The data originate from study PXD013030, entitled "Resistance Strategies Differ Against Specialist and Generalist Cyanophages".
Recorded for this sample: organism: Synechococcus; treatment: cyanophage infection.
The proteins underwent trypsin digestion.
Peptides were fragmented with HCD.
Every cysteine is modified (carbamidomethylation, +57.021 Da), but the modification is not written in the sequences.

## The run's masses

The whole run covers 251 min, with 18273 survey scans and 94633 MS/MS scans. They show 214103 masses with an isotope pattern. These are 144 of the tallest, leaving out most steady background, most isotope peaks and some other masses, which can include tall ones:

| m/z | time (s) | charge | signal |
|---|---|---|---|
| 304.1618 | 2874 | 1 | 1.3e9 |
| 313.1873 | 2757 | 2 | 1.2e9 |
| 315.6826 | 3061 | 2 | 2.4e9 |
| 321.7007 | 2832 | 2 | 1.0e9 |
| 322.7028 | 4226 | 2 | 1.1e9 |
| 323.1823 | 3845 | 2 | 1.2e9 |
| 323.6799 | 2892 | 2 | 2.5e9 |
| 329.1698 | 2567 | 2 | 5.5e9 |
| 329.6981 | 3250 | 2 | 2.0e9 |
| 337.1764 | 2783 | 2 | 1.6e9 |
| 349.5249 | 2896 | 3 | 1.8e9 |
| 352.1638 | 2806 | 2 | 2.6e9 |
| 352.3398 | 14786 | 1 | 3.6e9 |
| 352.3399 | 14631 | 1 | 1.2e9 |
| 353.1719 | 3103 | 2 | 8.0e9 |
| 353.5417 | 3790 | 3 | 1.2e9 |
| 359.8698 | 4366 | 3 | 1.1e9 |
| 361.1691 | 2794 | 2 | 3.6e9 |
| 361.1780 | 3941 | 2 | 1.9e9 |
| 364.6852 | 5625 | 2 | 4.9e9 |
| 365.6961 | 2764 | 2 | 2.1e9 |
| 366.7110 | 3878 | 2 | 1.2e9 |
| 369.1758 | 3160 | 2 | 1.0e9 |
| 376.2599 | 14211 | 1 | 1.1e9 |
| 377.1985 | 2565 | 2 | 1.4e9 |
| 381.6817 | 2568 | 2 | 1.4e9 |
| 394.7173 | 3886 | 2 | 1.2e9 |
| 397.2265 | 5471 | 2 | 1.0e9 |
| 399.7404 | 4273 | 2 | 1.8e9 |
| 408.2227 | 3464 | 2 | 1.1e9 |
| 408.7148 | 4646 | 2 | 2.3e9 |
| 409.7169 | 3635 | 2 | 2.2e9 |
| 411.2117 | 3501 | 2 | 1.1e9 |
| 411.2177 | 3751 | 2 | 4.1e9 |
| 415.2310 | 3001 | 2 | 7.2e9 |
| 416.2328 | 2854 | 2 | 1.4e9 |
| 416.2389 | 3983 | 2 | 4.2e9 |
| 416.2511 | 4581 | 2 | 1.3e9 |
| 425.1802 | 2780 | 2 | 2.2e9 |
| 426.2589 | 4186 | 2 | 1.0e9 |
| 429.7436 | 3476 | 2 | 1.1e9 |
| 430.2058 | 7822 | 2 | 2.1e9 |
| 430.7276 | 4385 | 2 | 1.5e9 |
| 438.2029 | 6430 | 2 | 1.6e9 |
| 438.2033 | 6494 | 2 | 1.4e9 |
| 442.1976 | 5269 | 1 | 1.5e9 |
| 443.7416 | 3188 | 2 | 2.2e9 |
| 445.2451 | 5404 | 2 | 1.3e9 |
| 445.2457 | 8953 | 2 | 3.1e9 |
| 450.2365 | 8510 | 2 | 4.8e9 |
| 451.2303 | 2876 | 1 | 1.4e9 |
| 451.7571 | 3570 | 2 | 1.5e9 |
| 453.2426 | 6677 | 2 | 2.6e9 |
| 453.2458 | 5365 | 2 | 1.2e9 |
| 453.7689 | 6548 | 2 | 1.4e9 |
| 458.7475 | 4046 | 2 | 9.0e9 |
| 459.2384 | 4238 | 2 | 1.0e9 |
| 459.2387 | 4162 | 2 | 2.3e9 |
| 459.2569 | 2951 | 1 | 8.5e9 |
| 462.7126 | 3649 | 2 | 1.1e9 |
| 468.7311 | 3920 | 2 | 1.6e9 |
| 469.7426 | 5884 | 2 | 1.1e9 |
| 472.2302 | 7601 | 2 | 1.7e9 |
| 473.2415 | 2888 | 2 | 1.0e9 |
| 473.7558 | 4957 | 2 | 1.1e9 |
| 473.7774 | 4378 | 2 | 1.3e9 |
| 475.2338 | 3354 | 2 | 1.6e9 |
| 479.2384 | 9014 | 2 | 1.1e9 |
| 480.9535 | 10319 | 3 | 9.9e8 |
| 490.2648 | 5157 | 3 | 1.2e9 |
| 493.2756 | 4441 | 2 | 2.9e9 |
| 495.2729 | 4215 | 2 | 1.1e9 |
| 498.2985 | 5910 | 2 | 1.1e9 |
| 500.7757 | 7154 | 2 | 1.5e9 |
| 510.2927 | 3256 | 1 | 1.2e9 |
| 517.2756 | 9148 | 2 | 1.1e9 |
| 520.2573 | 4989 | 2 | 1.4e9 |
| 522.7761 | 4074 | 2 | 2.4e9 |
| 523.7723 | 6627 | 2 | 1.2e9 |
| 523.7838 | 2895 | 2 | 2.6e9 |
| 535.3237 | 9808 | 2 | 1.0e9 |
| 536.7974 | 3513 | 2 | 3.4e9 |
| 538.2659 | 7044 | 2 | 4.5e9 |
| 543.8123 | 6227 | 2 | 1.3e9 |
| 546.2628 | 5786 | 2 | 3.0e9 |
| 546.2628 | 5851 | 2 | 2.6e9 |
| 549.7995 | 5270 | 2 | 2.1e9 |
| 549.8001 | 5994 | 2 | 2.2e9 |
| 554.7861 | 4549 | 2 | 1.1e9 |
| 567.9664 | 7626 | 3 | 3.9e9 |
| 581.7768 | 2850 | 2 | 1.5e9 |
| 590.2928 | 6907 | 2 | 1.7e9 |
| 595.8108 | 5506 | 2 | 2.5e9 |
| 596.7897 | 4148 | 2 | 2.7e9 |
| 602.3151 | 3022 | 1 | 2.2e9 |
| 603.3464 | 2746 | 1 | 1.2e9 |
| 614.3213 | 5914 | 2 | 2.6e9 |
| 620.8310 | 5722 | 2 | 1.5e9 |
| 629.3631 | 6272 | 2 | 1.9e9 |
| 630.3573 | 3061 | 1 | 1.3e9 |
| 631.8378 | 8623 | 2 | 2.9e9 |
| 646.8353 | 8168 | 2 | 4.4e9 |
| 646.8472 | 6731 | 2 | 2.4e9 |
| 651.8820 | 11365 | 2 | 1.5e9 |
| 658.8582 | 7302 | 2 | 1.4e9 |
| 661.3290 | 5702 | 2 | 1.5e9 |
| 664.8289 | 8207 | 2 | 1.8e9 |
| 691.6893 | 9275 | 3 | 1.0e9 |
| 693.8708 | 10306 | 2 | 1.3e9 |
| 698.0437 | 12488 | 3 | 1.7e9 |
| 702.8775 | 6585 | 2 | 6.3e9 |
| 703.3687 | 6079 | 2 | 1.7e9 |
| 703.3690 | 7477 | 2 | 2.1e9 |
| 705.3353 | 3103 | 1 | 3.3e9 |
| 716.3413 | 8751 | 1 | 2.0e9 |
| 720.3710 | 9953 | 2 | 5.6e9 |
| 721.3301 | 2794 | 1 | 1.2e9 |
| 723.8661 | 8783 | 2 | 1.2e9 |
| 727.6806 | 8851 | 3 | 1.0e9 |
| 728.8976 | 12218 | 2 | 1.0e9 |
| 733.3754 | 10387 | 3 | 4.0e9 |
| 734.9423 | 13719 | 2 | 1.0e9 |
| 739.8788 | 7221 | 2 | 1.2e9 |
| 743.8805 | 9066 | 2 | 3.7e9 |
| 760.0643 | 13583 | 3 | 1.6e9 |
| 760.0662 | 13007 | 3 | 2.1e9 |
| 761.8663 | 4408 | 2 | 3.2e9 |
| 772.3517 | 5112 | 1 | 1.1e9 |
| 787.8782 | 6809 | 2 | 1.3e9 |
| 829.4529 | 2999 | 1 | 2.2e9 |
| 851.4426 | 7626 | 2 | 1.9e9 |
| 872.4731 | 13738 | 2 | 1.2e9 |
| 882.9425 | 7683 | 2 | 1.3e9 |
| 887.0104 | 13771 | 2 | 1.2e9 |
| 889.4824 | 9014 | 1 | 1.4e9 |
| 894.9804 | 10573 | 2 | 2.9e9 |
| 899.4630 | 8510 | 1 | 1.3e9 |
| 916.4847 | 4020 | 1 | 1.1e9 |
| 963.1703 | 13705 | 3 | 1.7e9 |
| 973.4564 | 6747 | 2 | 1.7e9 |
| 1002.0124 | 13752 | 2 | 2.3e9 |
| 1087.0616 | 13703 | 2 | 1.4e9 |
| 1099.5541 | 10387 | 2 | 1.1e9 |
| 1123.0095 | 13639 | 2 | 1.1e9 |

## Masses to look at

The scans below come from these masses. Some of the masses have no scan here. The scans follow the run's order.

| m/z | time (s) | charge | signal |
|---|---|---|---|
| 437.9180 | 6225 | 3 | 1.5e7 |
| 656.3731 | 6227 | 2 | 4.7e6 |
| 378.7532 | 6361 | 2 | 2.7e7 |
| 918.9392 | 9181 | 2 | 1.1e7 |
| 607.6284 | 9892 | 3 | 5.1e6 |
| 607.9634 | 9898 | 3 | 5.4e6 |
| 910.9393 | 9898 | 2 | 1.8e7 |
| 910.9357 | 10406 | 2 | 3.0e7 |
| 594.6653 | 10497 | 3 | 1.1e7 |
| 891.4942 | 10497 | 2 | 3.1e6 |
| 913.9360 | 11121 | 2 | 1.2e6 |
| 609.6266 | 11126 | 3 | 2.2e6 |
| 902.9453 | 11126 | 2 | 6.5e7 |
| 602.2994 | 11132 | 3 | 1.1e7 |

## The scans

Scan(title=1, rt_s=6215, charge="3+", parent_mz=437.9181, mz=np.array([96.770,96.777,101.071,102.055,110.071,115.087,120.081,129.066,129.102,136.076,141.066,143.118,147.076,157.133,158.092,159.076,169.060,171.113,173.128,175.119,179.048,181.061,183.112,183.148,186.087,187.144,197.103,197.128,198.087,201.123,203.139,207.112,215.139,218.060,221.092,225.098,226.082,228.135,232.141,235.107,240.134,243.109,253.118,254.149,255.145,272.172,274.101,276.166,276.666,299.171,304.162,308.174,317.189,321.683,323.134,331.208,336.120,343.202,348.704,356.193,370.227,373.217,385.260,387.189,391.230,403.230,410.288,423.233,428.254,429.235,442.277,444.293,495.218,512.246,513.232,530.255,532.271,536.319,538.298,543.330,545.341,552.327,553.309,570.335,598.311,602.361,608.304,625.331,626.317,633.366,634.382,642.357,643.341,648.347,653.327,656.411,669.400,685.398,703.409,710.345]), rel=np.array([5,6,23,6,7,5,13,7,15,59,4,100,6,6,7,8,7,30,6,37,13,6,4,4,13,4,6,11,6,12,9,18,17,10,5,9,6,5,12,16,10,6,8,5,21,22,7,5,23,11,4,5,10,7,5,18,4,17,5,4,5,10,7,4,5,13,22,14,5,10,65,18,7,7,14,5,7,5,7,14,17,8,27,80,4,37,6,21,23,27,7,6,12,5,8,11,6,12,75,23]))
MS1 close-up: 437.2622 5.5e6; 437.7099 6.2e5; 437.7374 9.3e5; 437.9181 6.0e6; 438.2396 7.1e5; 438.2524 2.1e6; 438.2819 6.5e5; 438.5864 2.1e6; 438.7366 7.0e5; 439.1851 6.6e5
Peak annotations:
mz,ion
101.071,a1
120.081,b2-H2O++
158.092,y1-NH3
175.119,y1
240.134,b2-NH3
255.145,y2-NH3
272.172,y2
274.101,int. TGD
299.171,int. QGL
385.260,y3
387.189,int. TGDI
442.277,y4
512.246,b5-H2O
513.232,b5-NH3
530.255,b5
553.309,y5-NH3
570.335,y5
625.331,b6-H2O
626.317,b6-NH3
643.341,b6
669.400,y6
Matches:
* QKTGDIVQGLPR (confident, 99%)

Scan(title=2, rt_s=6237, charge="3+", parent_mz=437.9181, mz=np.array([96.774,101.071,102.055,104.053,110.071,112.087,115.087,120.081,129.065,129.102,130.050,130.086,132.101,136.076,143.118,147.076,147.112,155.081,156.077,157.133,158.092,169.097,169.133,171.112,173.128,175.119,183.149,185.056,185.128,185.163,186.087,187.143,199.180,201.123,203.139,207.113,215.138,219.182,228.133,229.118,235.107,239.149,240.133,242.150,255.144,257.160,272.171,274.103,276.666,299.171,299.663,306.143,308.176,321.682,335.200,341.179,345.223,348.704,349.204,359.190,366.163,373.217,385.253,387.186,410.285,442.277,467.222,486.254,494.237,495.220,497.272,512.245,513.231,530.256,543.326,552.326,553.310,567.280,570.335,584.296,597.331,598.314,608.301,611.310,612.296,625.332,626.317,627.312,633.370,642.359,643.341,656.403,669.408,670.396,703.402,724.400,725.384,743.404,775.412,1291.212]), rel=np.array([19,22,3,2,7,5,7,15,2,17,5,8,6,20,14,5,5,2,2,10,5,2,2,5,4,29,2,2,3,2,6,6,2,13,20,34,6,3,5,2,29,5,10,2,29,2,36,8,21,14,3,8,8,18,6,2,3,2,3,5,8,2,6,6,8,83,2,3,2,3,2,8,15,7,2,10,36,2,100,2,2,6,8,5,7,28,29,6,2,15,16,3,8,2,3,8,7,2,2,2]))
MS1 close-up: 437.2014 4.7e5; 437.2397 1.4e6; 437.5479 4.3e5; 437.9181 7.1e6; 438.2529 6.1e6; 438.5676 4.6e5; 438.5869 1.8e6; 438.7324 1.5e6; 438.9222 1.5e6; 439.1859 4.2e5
The same precursor as scan 1 and at about the same time. Recurring here: scan 1's b5, b6, y1, y2, y3, y4, y5 and y6.
Peak annotations:
mz,ion
101.071,a1
112.087,Imm-R-NH3
120.081,b2-H2O++
143.118,int. GL-CO
158.092,y1-NH3
171.112,int. GL
175.119,y1
186.087,int. QG
201.123,int. DI-CO
228.133,int. VQ
229.118,int. DI
239.149,b2-H2O
240.133,b2-NH3
255.144,y2-NH3
257.160,b2
272.171,y2
274.103,int. TGD
299.171,int. QGL
341.179,b3-NH3
385.253,y3
387.186,int. TGDI
442.277,y4
512.245,b5-H2O
513.231,b5-NH3
530.256,b5
553.310,y5-NH3
570.335,y5
625.332,b6-H2O
626.317,b6-NH3
643.341,b6
669.408,y6
724.400,b7-H2O
725.384,b7-NH3
Matches:
* QKTGDIVQGLPR (confident, 99%)

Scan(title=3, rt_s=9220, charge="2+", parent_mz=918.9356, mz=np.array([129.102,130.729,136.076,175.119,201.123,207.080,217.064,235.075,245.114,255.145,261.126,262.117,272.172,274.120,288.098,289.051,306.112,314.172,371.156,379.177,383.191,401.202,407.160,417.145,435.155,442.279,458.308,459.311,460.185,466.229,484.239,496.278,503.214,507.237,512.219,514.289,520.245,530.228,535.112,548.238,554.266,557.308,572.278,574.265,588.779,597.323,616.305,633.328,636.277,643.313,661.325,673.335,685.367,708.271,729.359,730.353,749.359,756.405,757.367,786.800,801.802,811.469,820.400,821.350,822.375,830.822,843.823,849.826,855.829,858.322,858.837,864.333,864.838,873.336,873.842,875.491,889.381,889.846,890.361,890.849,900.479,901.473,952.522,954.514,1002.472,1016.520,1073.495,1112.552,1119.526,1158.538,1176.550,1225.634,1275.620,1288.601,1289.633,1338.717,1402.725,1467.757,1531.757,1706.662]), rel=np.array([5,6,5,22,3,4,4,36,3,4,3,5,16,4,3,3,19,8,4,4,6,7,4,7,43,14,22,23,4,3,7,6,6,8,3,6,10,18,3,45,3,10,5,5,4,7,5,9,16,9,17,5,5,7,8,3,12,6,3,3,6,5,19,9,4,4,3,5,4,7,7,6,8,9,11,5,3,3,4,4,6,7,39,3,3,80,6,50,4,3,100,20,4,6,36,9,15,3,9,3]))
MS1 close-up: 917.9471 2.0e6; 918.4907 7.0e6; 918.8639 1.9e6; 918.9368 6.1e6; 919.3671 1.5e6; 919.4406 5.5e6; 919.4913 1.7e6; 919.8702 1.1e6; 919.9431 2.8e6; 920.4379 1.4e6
Peak annotations: none made
Matches: no peptide assigned

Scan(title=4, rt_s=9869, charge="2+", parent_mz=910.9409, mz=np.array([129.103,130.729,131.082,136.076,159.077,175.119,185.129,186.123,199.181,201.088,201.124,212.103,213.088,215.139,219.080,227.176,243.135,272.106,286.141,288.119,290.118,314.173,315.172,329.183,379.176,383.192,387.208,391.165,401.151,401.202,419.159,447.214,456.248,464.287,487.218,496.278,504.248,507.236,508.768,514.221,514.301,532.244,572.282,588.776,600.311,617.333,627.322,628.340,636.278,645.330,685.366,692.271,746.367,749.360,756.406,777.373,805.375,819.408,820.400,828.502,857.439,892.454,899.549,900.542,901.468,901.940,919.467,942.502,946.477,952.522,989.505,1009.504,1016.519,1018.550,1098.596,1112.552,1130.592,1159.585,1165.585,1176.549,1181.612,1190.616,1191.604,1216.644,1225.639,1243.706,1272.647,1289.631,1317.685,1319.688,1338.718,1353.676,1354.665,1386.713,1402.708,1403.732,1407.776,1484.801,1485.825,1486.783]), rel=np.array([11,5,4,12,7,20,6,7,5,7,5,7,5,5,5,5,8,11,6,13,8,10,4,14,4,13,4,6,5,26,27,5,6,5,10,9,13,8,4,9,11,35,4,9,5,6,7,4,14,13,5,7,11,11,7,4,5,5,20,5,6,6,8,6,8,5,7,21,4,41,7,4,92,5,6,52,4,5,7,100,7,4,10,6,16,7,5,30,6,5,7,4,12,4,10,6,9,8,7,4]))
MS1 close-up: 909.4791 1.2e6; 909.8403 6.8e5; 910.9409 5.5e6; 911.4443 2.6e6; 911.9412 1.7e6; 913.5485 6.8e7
Peak annotations:
mz,ion
131.082,int. SA-CO
159.077,int. SA
175.119,y1
185.129,int. AI
199.181,int. LI-CO
201.088,int. AE
215.139,int. EL-CO
219.080,b2
227.176,int. LI
243.135,int. EL
272.106,b3-H2O
288.119,int. SAE
290.118,b3
314.173,int. AEL
379.176,y3
387.208,int. LIC
391.165,a4
401.151,b4-H2O
401.202,int. SAEL
419.159,b4
504.248,a5
507.236,y4
508.768,y9++
532.244,b5
572.282,y5-CH4SO
588.776,y10++
617.333,a6
627.322,b6-H2O
636.278,y5
645.330,b6
685.366,y6-CH4SO
749.360,y6
820.400,y7
901.940,p-H2O++
919.467,y8
952.522,y9-CH4SO
1016.519,y9
1112.552,y10-CH4SO
1176.549,y10
1225.639,y11-CH4SO
1289.631,y11
1338.718,y12-CH4SO
1402.708,y12
Matches:
* MSAELICPVAIEQGM[Oxidation]R (possible, 50%)
* MTGELICPVAIEQGM[Oxidation]R (possible, 50%)
Different peptides fit this precursor.

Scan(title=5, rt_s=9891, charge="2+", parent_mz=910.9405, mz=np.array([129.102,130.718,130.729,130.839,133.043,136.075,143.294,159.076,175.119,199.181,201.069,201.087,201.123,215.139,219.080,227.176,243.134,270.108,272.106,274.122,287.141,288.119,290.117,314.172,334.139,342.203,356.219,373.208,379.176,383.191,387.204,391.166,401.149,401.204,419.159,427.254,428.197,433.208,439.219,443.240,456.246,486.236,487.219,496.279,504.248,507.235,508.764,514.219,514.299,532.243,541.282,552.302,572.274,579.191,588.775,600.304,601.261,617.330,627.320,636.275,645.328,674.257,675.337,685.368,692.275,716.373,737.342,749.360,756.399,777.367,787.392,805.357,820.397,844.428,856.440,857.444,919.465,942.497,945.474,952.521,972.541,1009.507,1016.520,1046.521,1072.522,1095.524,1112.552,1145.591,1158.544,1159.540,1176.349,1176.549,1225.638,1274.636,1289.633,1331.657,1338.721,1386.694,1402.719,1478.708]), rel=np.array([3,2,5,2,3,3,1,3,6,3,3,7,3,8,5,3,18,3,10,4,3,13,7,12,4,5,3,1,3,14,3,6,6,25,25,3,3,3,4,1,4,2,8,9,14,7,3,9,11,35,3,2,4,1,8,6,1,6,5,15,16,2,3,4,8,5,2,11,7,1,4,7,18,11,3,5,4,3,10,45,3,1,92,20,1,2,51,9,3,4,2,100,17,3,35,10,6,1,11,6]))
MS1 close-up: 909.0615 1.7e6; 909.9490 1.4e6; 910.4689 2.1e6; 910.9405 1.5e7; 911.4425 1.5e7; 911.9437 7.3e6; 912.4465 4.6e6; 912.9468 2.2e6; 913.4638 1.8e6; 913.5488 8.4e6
Peak annotations:
mz,ion
133.043,Imm-C(cam)
159.076,int. SA
175.119,y1
199.181,int. LI-CO
201.069,b2-H2O
201.087,int. AE
215.139,int. EL-CO
219.080,b2
227.176,int. LI
243.134,int. EL
270.108,int. SAE-H2O
272.106,b3-H2O
274.122,int. IC
288.119,int. SAE
290.117,b3
314.172,int. AEL
356.219,int. ELI
379.176,y3
387.204,int. LIC
391.166,a4
401.149,b4-H2O
401.204,int. SAEL
419.159,b4
427.254,int. AELI
428.197,int. CPVA
504.248,a5
507.235,y4
508.764,y9++
532.243,b5
572.274,y5-CH4SO
588.775,y10++
617.330,a6
627.320,b6-H2O
636.275,y5
645.328,b6
749.360,y6
756.399,y7-CH4SO
777.367,a7
805.357,b7
820.397,y7
919.465,y8
952.521,y9-CH4SO
1016.520,y9
1072.522,b10
1112.552,y10-CH4SO
1158.544,y10-H2O
1159.540,y10-H2O iso1
1176.549,y10
1225.638,y11-CH4SO
1289.633,y11
1338.721,y12-CH4SO
1402.719,y12
Matches:
* MSAELICPVAIEQGM[Oxidation]R (confident, 98%)

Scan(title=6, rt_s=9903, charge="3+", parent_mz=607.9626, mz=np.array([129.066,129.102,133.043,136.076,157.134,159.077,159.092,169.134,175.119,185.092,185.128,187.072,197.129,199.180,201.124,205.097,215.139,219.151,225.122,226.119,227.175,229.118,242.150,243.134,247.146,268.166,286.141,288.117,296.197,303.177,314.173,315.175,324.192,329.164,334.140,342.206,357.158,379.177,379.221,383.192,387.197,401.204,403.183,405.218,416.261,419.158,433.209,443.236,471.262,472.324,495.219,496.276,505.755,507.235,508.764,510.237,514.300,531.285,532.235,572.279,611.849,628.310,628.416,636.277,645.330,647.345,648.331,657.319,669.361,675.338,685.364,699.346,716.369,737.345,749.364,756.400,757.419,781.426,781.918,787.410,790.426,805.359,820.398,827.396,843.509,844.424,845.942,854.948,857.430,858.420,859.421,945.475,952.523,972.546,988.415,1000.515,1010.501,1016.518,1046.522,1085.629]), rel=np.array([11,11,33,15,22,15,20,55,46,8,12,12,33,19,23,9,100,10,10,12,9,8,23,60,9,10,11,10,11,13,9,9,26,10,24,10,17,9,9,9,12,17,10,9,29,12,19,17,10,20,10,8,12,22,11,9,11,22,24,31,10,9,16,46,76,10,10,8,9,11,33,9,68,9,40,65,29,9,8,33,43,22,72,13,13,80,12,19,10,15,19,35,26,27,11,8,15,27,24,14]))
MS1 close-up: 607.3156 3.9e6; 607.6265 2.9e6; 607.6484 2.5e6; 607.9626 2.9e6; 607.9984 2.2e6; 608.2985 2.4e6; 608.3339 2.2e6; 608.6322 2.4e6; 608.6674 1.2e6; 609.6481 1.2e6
Peak annotations:
mz,ion
133.043,Imm-C(cam)
175.119,y1
315.175,y3-CH4SO
379.177,y3
419.158,b4
443.236,y4-CH4SO
507.235,y4
508.764,y9++
572.279,y5-CH4SO
636.277,y5
645.330,b6
685.364,y6-CH4SO
749.364,y6
756.400,y7-CH4SO
805.359,b7
820.398,y7
952.523,y9-CH4SO
1016.518,y9
Matches:
* MSAELICPVAIEQGM[Oxidation]R isolated at M+1 (possible, 55%)
* MTGELICPVAIEQGM[Oxidation]R isolated at M+1 (possible, 45%)
Different peptides fit this precursor.

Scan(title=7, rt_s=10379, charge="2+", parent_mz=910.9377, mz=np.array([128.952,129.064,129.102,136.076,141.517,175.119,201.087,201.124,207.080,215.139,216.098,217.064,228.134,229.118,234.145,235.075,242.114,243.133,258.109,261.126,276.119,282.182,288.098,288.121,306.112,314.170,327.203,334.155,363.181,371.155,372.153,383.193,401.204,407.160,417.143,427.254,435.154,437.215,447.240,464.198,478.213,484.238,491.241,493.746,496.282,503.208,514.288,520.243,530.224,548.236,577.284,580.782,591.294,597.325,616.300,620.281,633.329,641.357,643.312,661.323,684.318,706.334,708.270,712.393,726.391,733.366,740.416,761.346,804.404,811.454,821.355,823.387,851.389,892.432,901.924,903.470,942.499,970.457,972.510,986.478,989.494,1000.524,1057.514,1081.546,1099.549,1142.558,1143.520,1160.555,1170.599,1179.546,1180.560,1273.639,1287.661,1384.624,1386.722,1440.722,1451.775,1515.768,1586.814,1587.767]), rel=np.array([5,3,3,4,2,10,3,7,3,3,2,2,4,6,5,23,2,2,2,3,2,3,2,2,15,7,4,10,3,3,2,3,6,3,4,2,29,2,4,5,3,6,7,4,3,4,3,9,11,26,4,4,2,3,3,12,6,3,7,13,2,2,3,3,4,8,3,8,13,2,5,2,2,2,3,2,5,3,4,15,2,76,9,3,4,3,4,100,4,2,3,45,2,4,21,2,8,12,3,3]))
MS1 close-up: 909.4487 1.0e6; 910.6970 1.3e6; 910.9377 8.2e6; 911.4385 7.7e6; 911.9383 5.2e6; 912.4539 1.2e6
Peak annotations:
mz,ion
175.119,y1
201.087,int. AE
207.080,a2
215.139,int. EL-CO
217.064,b2-H2O
235.075,b2
242.114,b3-CH4SO
243.133,int. EL
258.109,int. EQ
288.098,b3-H2O
288.121,int. SAE
306.112,b3
314.170,int. AEL
363.181,y3
371.155,b4-CH4SO
401.204,int. SAEL
407.160,a4
417.143,b4-H2O
427.254,int. AELI
435.154,b4
484.238,b5-CH4SO
491.241,y4
520.243,a5
530.224,b5-H2O
548.236,b5
580.782,y10++
597.325,b6-CH4SO
620.281,y5
633.329,a6
643.312,b6-H2O
661.323,b6
733.366,y6
804.404,y7
821.355,b7
903.470,y8
1000.524,y9
1143.520,y10-NH3
1160.555,y10
1273.639,y11
1386.722,y12
1515.768,y13
1586.814,y14
Matches:
* M[Oxidation]SAELICPVAIEQGMR (confident, 99%)

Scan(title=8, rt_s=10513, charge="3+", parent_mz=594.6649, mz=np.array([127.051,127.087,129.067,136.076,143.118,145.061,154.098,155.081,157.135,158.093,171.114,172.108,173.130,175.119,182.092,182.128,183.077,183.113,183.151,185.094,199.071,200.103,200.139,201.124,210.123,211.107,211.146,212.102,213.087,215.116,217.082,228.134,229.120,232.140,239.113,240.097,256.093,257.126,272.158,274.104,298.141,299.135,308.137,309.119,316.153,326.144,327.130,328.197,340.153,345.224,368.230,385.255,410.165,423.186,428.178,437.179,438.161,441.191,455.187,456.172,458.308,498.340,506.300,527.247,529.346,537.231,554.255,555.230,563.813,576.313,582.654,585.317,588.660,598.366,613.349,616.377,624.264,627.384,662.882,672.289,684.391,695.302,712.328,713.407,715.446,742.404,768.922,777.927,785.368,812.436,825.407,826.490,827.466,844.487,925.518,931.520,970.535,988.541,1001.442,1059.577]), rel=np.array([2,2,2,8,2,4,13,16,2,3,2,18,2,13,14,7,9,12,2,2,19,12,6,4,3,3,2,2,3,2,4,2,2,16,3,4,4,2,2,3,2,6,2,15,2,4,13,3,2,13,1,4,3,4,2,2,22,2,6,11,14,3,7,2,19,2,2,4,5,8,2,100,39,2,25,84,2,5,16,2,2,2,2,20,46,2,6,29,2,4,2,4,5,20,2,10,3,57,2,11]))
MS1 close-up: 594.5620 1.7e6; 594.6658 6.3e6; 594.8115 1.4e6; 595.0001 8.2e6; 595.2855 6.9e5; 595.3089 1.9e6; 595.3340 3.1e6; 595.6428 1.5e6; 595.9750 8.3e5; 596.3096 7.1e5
Peak annotations:
mz,ion
158.093,y1-NH3
175.119,y1
200.139,a2
210.123,b2-H2O
211.107,b2-NH3
228.134,b2
340.153,b3-NH3
368.230,y3-NH3
385.255,y3
498.340,y4
506.300,y8++
563.813,y9++
588.660,p-H2O+++
613.349,y10++
627.384,y5
662.882,y11++
713.407,y12++
742.404,y6
768.922,y13-H2O++
777.927,y13++
827.466,y14++
Matches:
* QVETVVDRLDELPIR (confident, 99%)

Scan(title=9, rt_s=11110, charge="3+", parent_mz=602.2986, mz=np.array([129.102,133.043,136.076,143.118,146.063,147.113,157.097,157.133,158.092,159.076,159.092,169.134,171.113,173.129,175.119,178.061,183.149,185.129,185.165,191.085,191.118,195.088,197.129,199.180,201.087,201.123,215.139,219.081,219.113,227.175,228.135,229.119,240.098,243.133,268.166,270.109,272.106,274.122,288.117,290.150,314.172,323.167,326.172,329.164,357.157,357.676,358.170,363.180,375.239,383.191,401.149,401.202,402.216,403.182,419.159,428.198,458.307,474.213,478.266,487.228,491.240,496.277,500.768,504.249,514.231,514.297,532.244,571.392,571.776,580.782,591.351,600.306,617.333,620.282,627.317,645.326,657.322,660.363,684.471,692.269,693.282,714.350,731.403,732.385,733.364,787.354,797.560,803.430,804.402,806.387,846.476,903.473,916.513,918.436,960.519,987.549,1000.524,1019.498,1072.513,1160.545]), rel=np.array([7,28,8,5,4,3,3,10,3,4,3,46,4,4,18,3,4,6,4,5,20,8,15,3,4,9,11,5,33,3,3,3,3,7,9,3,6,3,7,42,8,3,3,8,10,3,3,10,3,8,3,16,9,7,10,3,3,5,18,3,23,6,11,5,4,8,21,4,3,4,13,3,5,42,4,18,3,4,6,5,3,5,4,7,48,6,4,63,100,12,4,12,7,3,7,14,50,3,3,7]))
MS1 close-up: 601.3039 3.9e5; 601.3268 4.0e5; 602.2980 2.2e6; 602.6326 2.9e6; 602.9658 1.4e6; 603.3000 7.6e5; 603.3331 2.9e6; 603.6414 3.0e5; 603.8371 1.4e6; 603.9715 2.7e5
Peak annotations:
mz,ion
133.043,Imm-C(cam)
158.092,y1-NH3
175.119,y1
268.166,int. PVA
270.109,int. TGE-H2O
272.106,b3-H2O
288.117,int. TGE
314.172,int. AIE
357.157,int. CPV
363.180,y3
401.149,b4-H2O
401.202,int. TGEL
419.159,b4
428.198,int. CPVA
474.213,y4-NH3
491.240,y4
500.768,y9++
504.249,a5
514.231,b5-H2O
532.244,b5
571.776,y10-H2O++
580.782,y10++
617.333,a6
620.282,y5
627.317,b6-H2O
645.326,b6
733.364,y6
787.354,b7-H2O
804.402,y7
903.473,y8
1000.524,y9
1072.513,b10
1160.545,y10
Matches:
* MTGELICPVAIEQGMR (likely, 75%)
* MSAELICPVAIEQGMR (unlikely, 15%)
Different peptides fit this precursor.

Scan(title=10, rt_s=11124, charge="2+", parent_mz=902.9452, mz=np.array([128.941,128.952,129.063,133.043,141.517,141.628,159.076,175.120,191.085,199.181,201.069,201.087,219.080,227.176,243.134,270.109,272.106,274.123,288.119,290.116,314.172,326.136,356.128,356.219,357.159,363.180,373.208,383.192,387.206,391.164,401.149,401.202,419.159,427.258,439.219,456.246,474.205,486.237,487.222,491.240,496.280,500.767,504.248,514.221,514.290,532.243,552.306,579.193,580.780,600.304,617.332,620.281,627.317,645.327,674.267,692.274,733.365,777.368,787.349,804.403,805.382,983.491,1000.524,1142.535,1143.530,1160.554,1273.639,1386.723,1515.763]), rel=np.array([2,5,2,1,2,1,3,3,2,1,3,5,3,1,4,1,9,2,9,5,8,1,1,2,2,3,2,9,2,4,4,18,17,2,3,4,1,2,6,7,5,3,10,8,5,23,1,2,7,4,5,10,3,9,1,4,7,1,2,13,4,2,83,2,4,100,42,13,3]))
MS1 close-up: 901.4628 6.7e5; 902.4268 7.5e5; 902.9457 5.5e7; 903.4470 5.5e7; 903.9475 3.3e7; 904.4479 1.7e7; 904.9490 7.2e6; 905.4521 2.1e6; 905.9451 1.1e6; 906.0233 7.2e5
Relative to scan 7, this peptide measures about 15.98 Da lighter. The peaks in common include scan 7's y6, y7, y9, y10, y10++, y11, y12 and y13. Shifted by that mass: that scan's b4 to 419.159, b5 to 532.243, b6 to 645.327.
Peak annotations:
mz,ion
133.043,Imm-C(cam)
159.076,int. SA
175.120,y1
191.085,a2
199.181,int. LI-CO
201.069,b2-H2O
201.087,int. AE
219.080,b2
227.176,int. LI
243.134,int. EL
270.109,int. SAE-H2O
272.106,b3-H2O
274.123,int. IC
288.119,int. SAE
290.116,b3
314.172,int. AEL
356.219,int. ELI
357.159,int. CPV
363.180,y3
387.206,int. LIC
391.164,a4
401.149,b4-H2O
401.202,int. SAEL
419.159,b4
491.240,y4
500.767,y9++
504.248,a5
532.243,b5
580.780,y10++
617.332,a6
620.281,y5
627.317,b6-H2O
645.327,b6
733.365,y6
787.349,b7-H2O
804.403,y7
983.491,y9-NH3
1000.524,y9
1142.535,y10-H2O
1143.530,y10-NH3
1160.554,y10
1273.639,y11
1386.723,y12
1515.763,y13
Matches:
* MSAELICPVAIEQGMR (confident, 98%)

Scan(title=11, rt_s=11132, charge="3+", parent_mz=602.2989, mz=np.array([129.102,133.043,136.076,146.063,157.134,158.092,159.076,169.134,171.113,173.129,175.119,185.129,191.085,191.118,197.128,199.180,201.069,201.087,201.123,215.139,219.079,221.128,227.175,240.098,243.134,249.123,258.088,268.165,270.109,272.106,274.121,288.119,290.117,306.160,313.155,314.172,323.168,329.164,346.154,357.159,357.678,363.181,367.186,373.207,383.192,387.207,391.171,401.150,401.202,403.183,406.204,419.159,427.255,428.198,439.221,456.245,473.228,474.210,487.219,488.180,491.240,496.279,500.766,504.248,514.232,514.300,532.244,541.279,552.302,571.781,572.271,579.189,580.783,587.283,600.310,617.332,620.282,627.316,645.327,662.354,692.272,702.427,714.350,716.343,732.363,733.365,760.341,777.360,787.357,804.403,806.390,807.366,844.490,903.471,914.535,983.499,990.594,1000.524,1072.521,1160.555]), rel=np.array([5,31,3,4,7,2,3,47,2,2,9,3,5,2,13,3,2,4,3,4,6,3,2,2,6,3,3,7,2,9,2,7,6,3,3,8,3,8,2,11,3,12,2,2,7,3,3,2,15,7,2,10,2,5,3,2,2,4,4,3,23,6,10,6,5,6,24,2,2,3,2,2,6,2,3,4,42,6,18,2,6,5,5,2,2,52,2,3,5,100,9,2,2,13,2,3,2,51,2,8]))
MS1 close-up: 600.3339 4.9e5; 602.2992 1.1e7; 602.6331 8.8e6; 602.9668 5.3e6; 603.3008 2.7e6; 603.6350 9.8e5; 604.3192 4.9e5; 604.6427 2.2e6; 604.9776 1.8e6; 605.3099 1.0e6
The same neutral mass as scan 10, in a different charge state and at about the same time. Shared peaks include scan 10's y4, y5, y6, y7, y9, y9++, y10 and y10++.
Peak annotations:
mz,ion
133.043,Imm-C(cam)
157.134,int. AI-CO
158.092,y1-NH3
159.076,int. SA
169.134,int. PV-CO
171.113,int. VA
175.119,y1
185.129,int. AI
191.085,a2
197.128,int. PV
199.180,int. LI-CO
201.069,b2-H2O
201.087,int. AE
215.139,int. EL-CO
219.079,b2
227.175,int. LI
243.134,int. EL
258.088,int. CP
268.165,int. PVA
270.109,int. SAE-H2O
272.106,b3-H2O
274.121,int. IC
288.119,int. SAE
290.117,b3
306.160,y2
314.172,int. AEL
346.154,y3-NH3
357.159,int. CPV
363.181,y3
367.186,y6++
387.207,int. LIC
401.150,b4-H2O
401.202,int. SAEL
419.159,b4
427.255,int. AELI
428.198,int. CPVA
473.228,y4-H2O
474.210,y4-NH3
491.240,y4
500.766,y9++
504.248,a5
514.232,b5-H2O
532.244,b5
571.781,y10-H2O++
572.271,y10-NH3++
580.783,y10++
617.332,a6
620.282,y5
627.316,b6-H2O
645.327,b6
716.343,y6-NH3
733.365,y6
804.403,y7
903.471,y8
983.499,y9-NH3
1000.524,y9
1072.521,b10
1160.555,y10
Matches:
* MSAELICPVAIEQGMR (confident, 98%)

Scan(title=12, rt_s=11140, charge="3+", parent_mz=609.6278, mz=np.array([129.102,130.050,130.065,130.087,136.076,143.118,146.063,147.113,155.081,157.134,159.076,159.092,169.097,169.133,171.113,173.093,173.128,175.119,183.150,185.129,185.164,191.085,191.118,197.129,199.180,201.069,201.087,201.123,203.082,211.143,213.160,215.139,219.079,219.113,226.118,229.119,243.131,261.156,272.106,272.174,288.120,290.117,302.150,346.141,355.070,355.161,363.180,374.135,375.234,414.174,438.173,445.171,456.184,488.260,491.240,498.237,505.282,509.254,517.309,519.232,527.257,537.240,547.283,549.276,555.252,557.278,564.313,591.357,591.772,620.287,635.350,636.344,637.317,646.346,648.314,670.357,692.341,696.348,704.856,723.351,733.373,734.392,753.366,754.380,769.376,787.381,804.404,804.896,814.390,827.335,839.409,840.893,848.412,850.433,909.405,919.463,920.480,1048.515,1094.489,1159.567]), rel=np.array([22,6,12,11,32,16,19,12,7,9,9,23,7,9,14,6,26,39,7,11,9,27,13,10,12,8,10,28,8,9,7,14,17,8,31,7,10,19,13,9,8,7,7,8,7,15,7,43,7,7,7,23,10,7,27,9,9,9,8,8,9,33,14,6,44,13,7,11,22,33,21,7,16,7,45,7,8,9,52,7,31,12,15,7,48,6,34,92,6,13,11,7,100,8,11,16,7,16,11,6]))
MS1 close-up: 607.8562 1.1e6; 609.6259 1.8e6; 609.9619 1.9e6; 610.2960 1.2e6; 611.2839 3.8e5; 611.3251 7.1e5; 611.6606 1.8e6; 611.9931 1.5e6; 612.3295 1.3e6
Compared with scan 10, the neutral mass is about 21.99 Da heavier. Shared peaks include that scan's b2, b3, y1, y3, y4, y5, y6 and y7.
Peak annotations:
mz,ion
175.119,y1
191.085,a2
201.069,b2-H2O
219.079,b2
272.106,b3-H2O
290.117,b3
363.180,y3
491.240,y4
620.287,y5
637.317,y11++
733.373,y6
769.376,y13++
787.381,y7-NH3
804.404,y7
804.896,y14++
827.335,b7
839.409,y15-H2O++
848.412,y15++
1094.489,b10
Matches:
* MSAELICPVAIEQGMR with a sodium ion in place of a proton (+21.982 Da); the site is not settled (probable, 90%)

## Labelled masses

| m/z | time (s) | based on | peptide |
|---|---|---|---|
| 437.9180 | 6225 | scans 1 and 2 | QKTGDIVQGLPR |
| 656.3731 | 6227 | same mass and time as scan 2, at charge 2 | QKTGDIVQGLPR |
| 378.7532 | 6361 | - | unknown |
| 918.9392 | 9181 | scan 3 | unknown |
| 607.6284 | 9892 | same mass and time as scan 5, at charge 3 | MSAELICPVAIEQGM[Oxidation]R |
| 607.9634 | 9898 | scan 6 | MSAELICPVAIEQGM[Oxidation]R isolated at M+1 (uncertain) |
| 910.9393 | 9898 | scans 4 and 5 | MSAELICPVAIEQGM[Oxidation]R |
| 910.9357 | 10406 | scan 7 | M[Oxidation]SAELICPVAIEQGMR |
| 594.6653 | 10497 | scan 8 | QVETVVDRLDELPIR |
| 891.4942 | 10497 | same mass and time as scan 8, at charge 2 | QVETVVDRLDELPIR |
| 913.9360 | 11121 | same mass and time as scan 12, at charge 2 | MSAELICPVAIEQGMR, carrying a sodium ion in place of a proton (+21.982 Da) at an undetermined site |
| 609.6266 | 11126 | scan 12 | MSAELICPVAIEQGMR and a sodium ion in place of a proton (+21.982 Da), position not fixed by the fragments |
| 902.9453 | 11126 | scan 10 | MSAELICPVAIEQGMR |
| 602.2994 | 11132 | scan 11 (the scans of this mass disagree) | MSAELICPVAIEQGMR |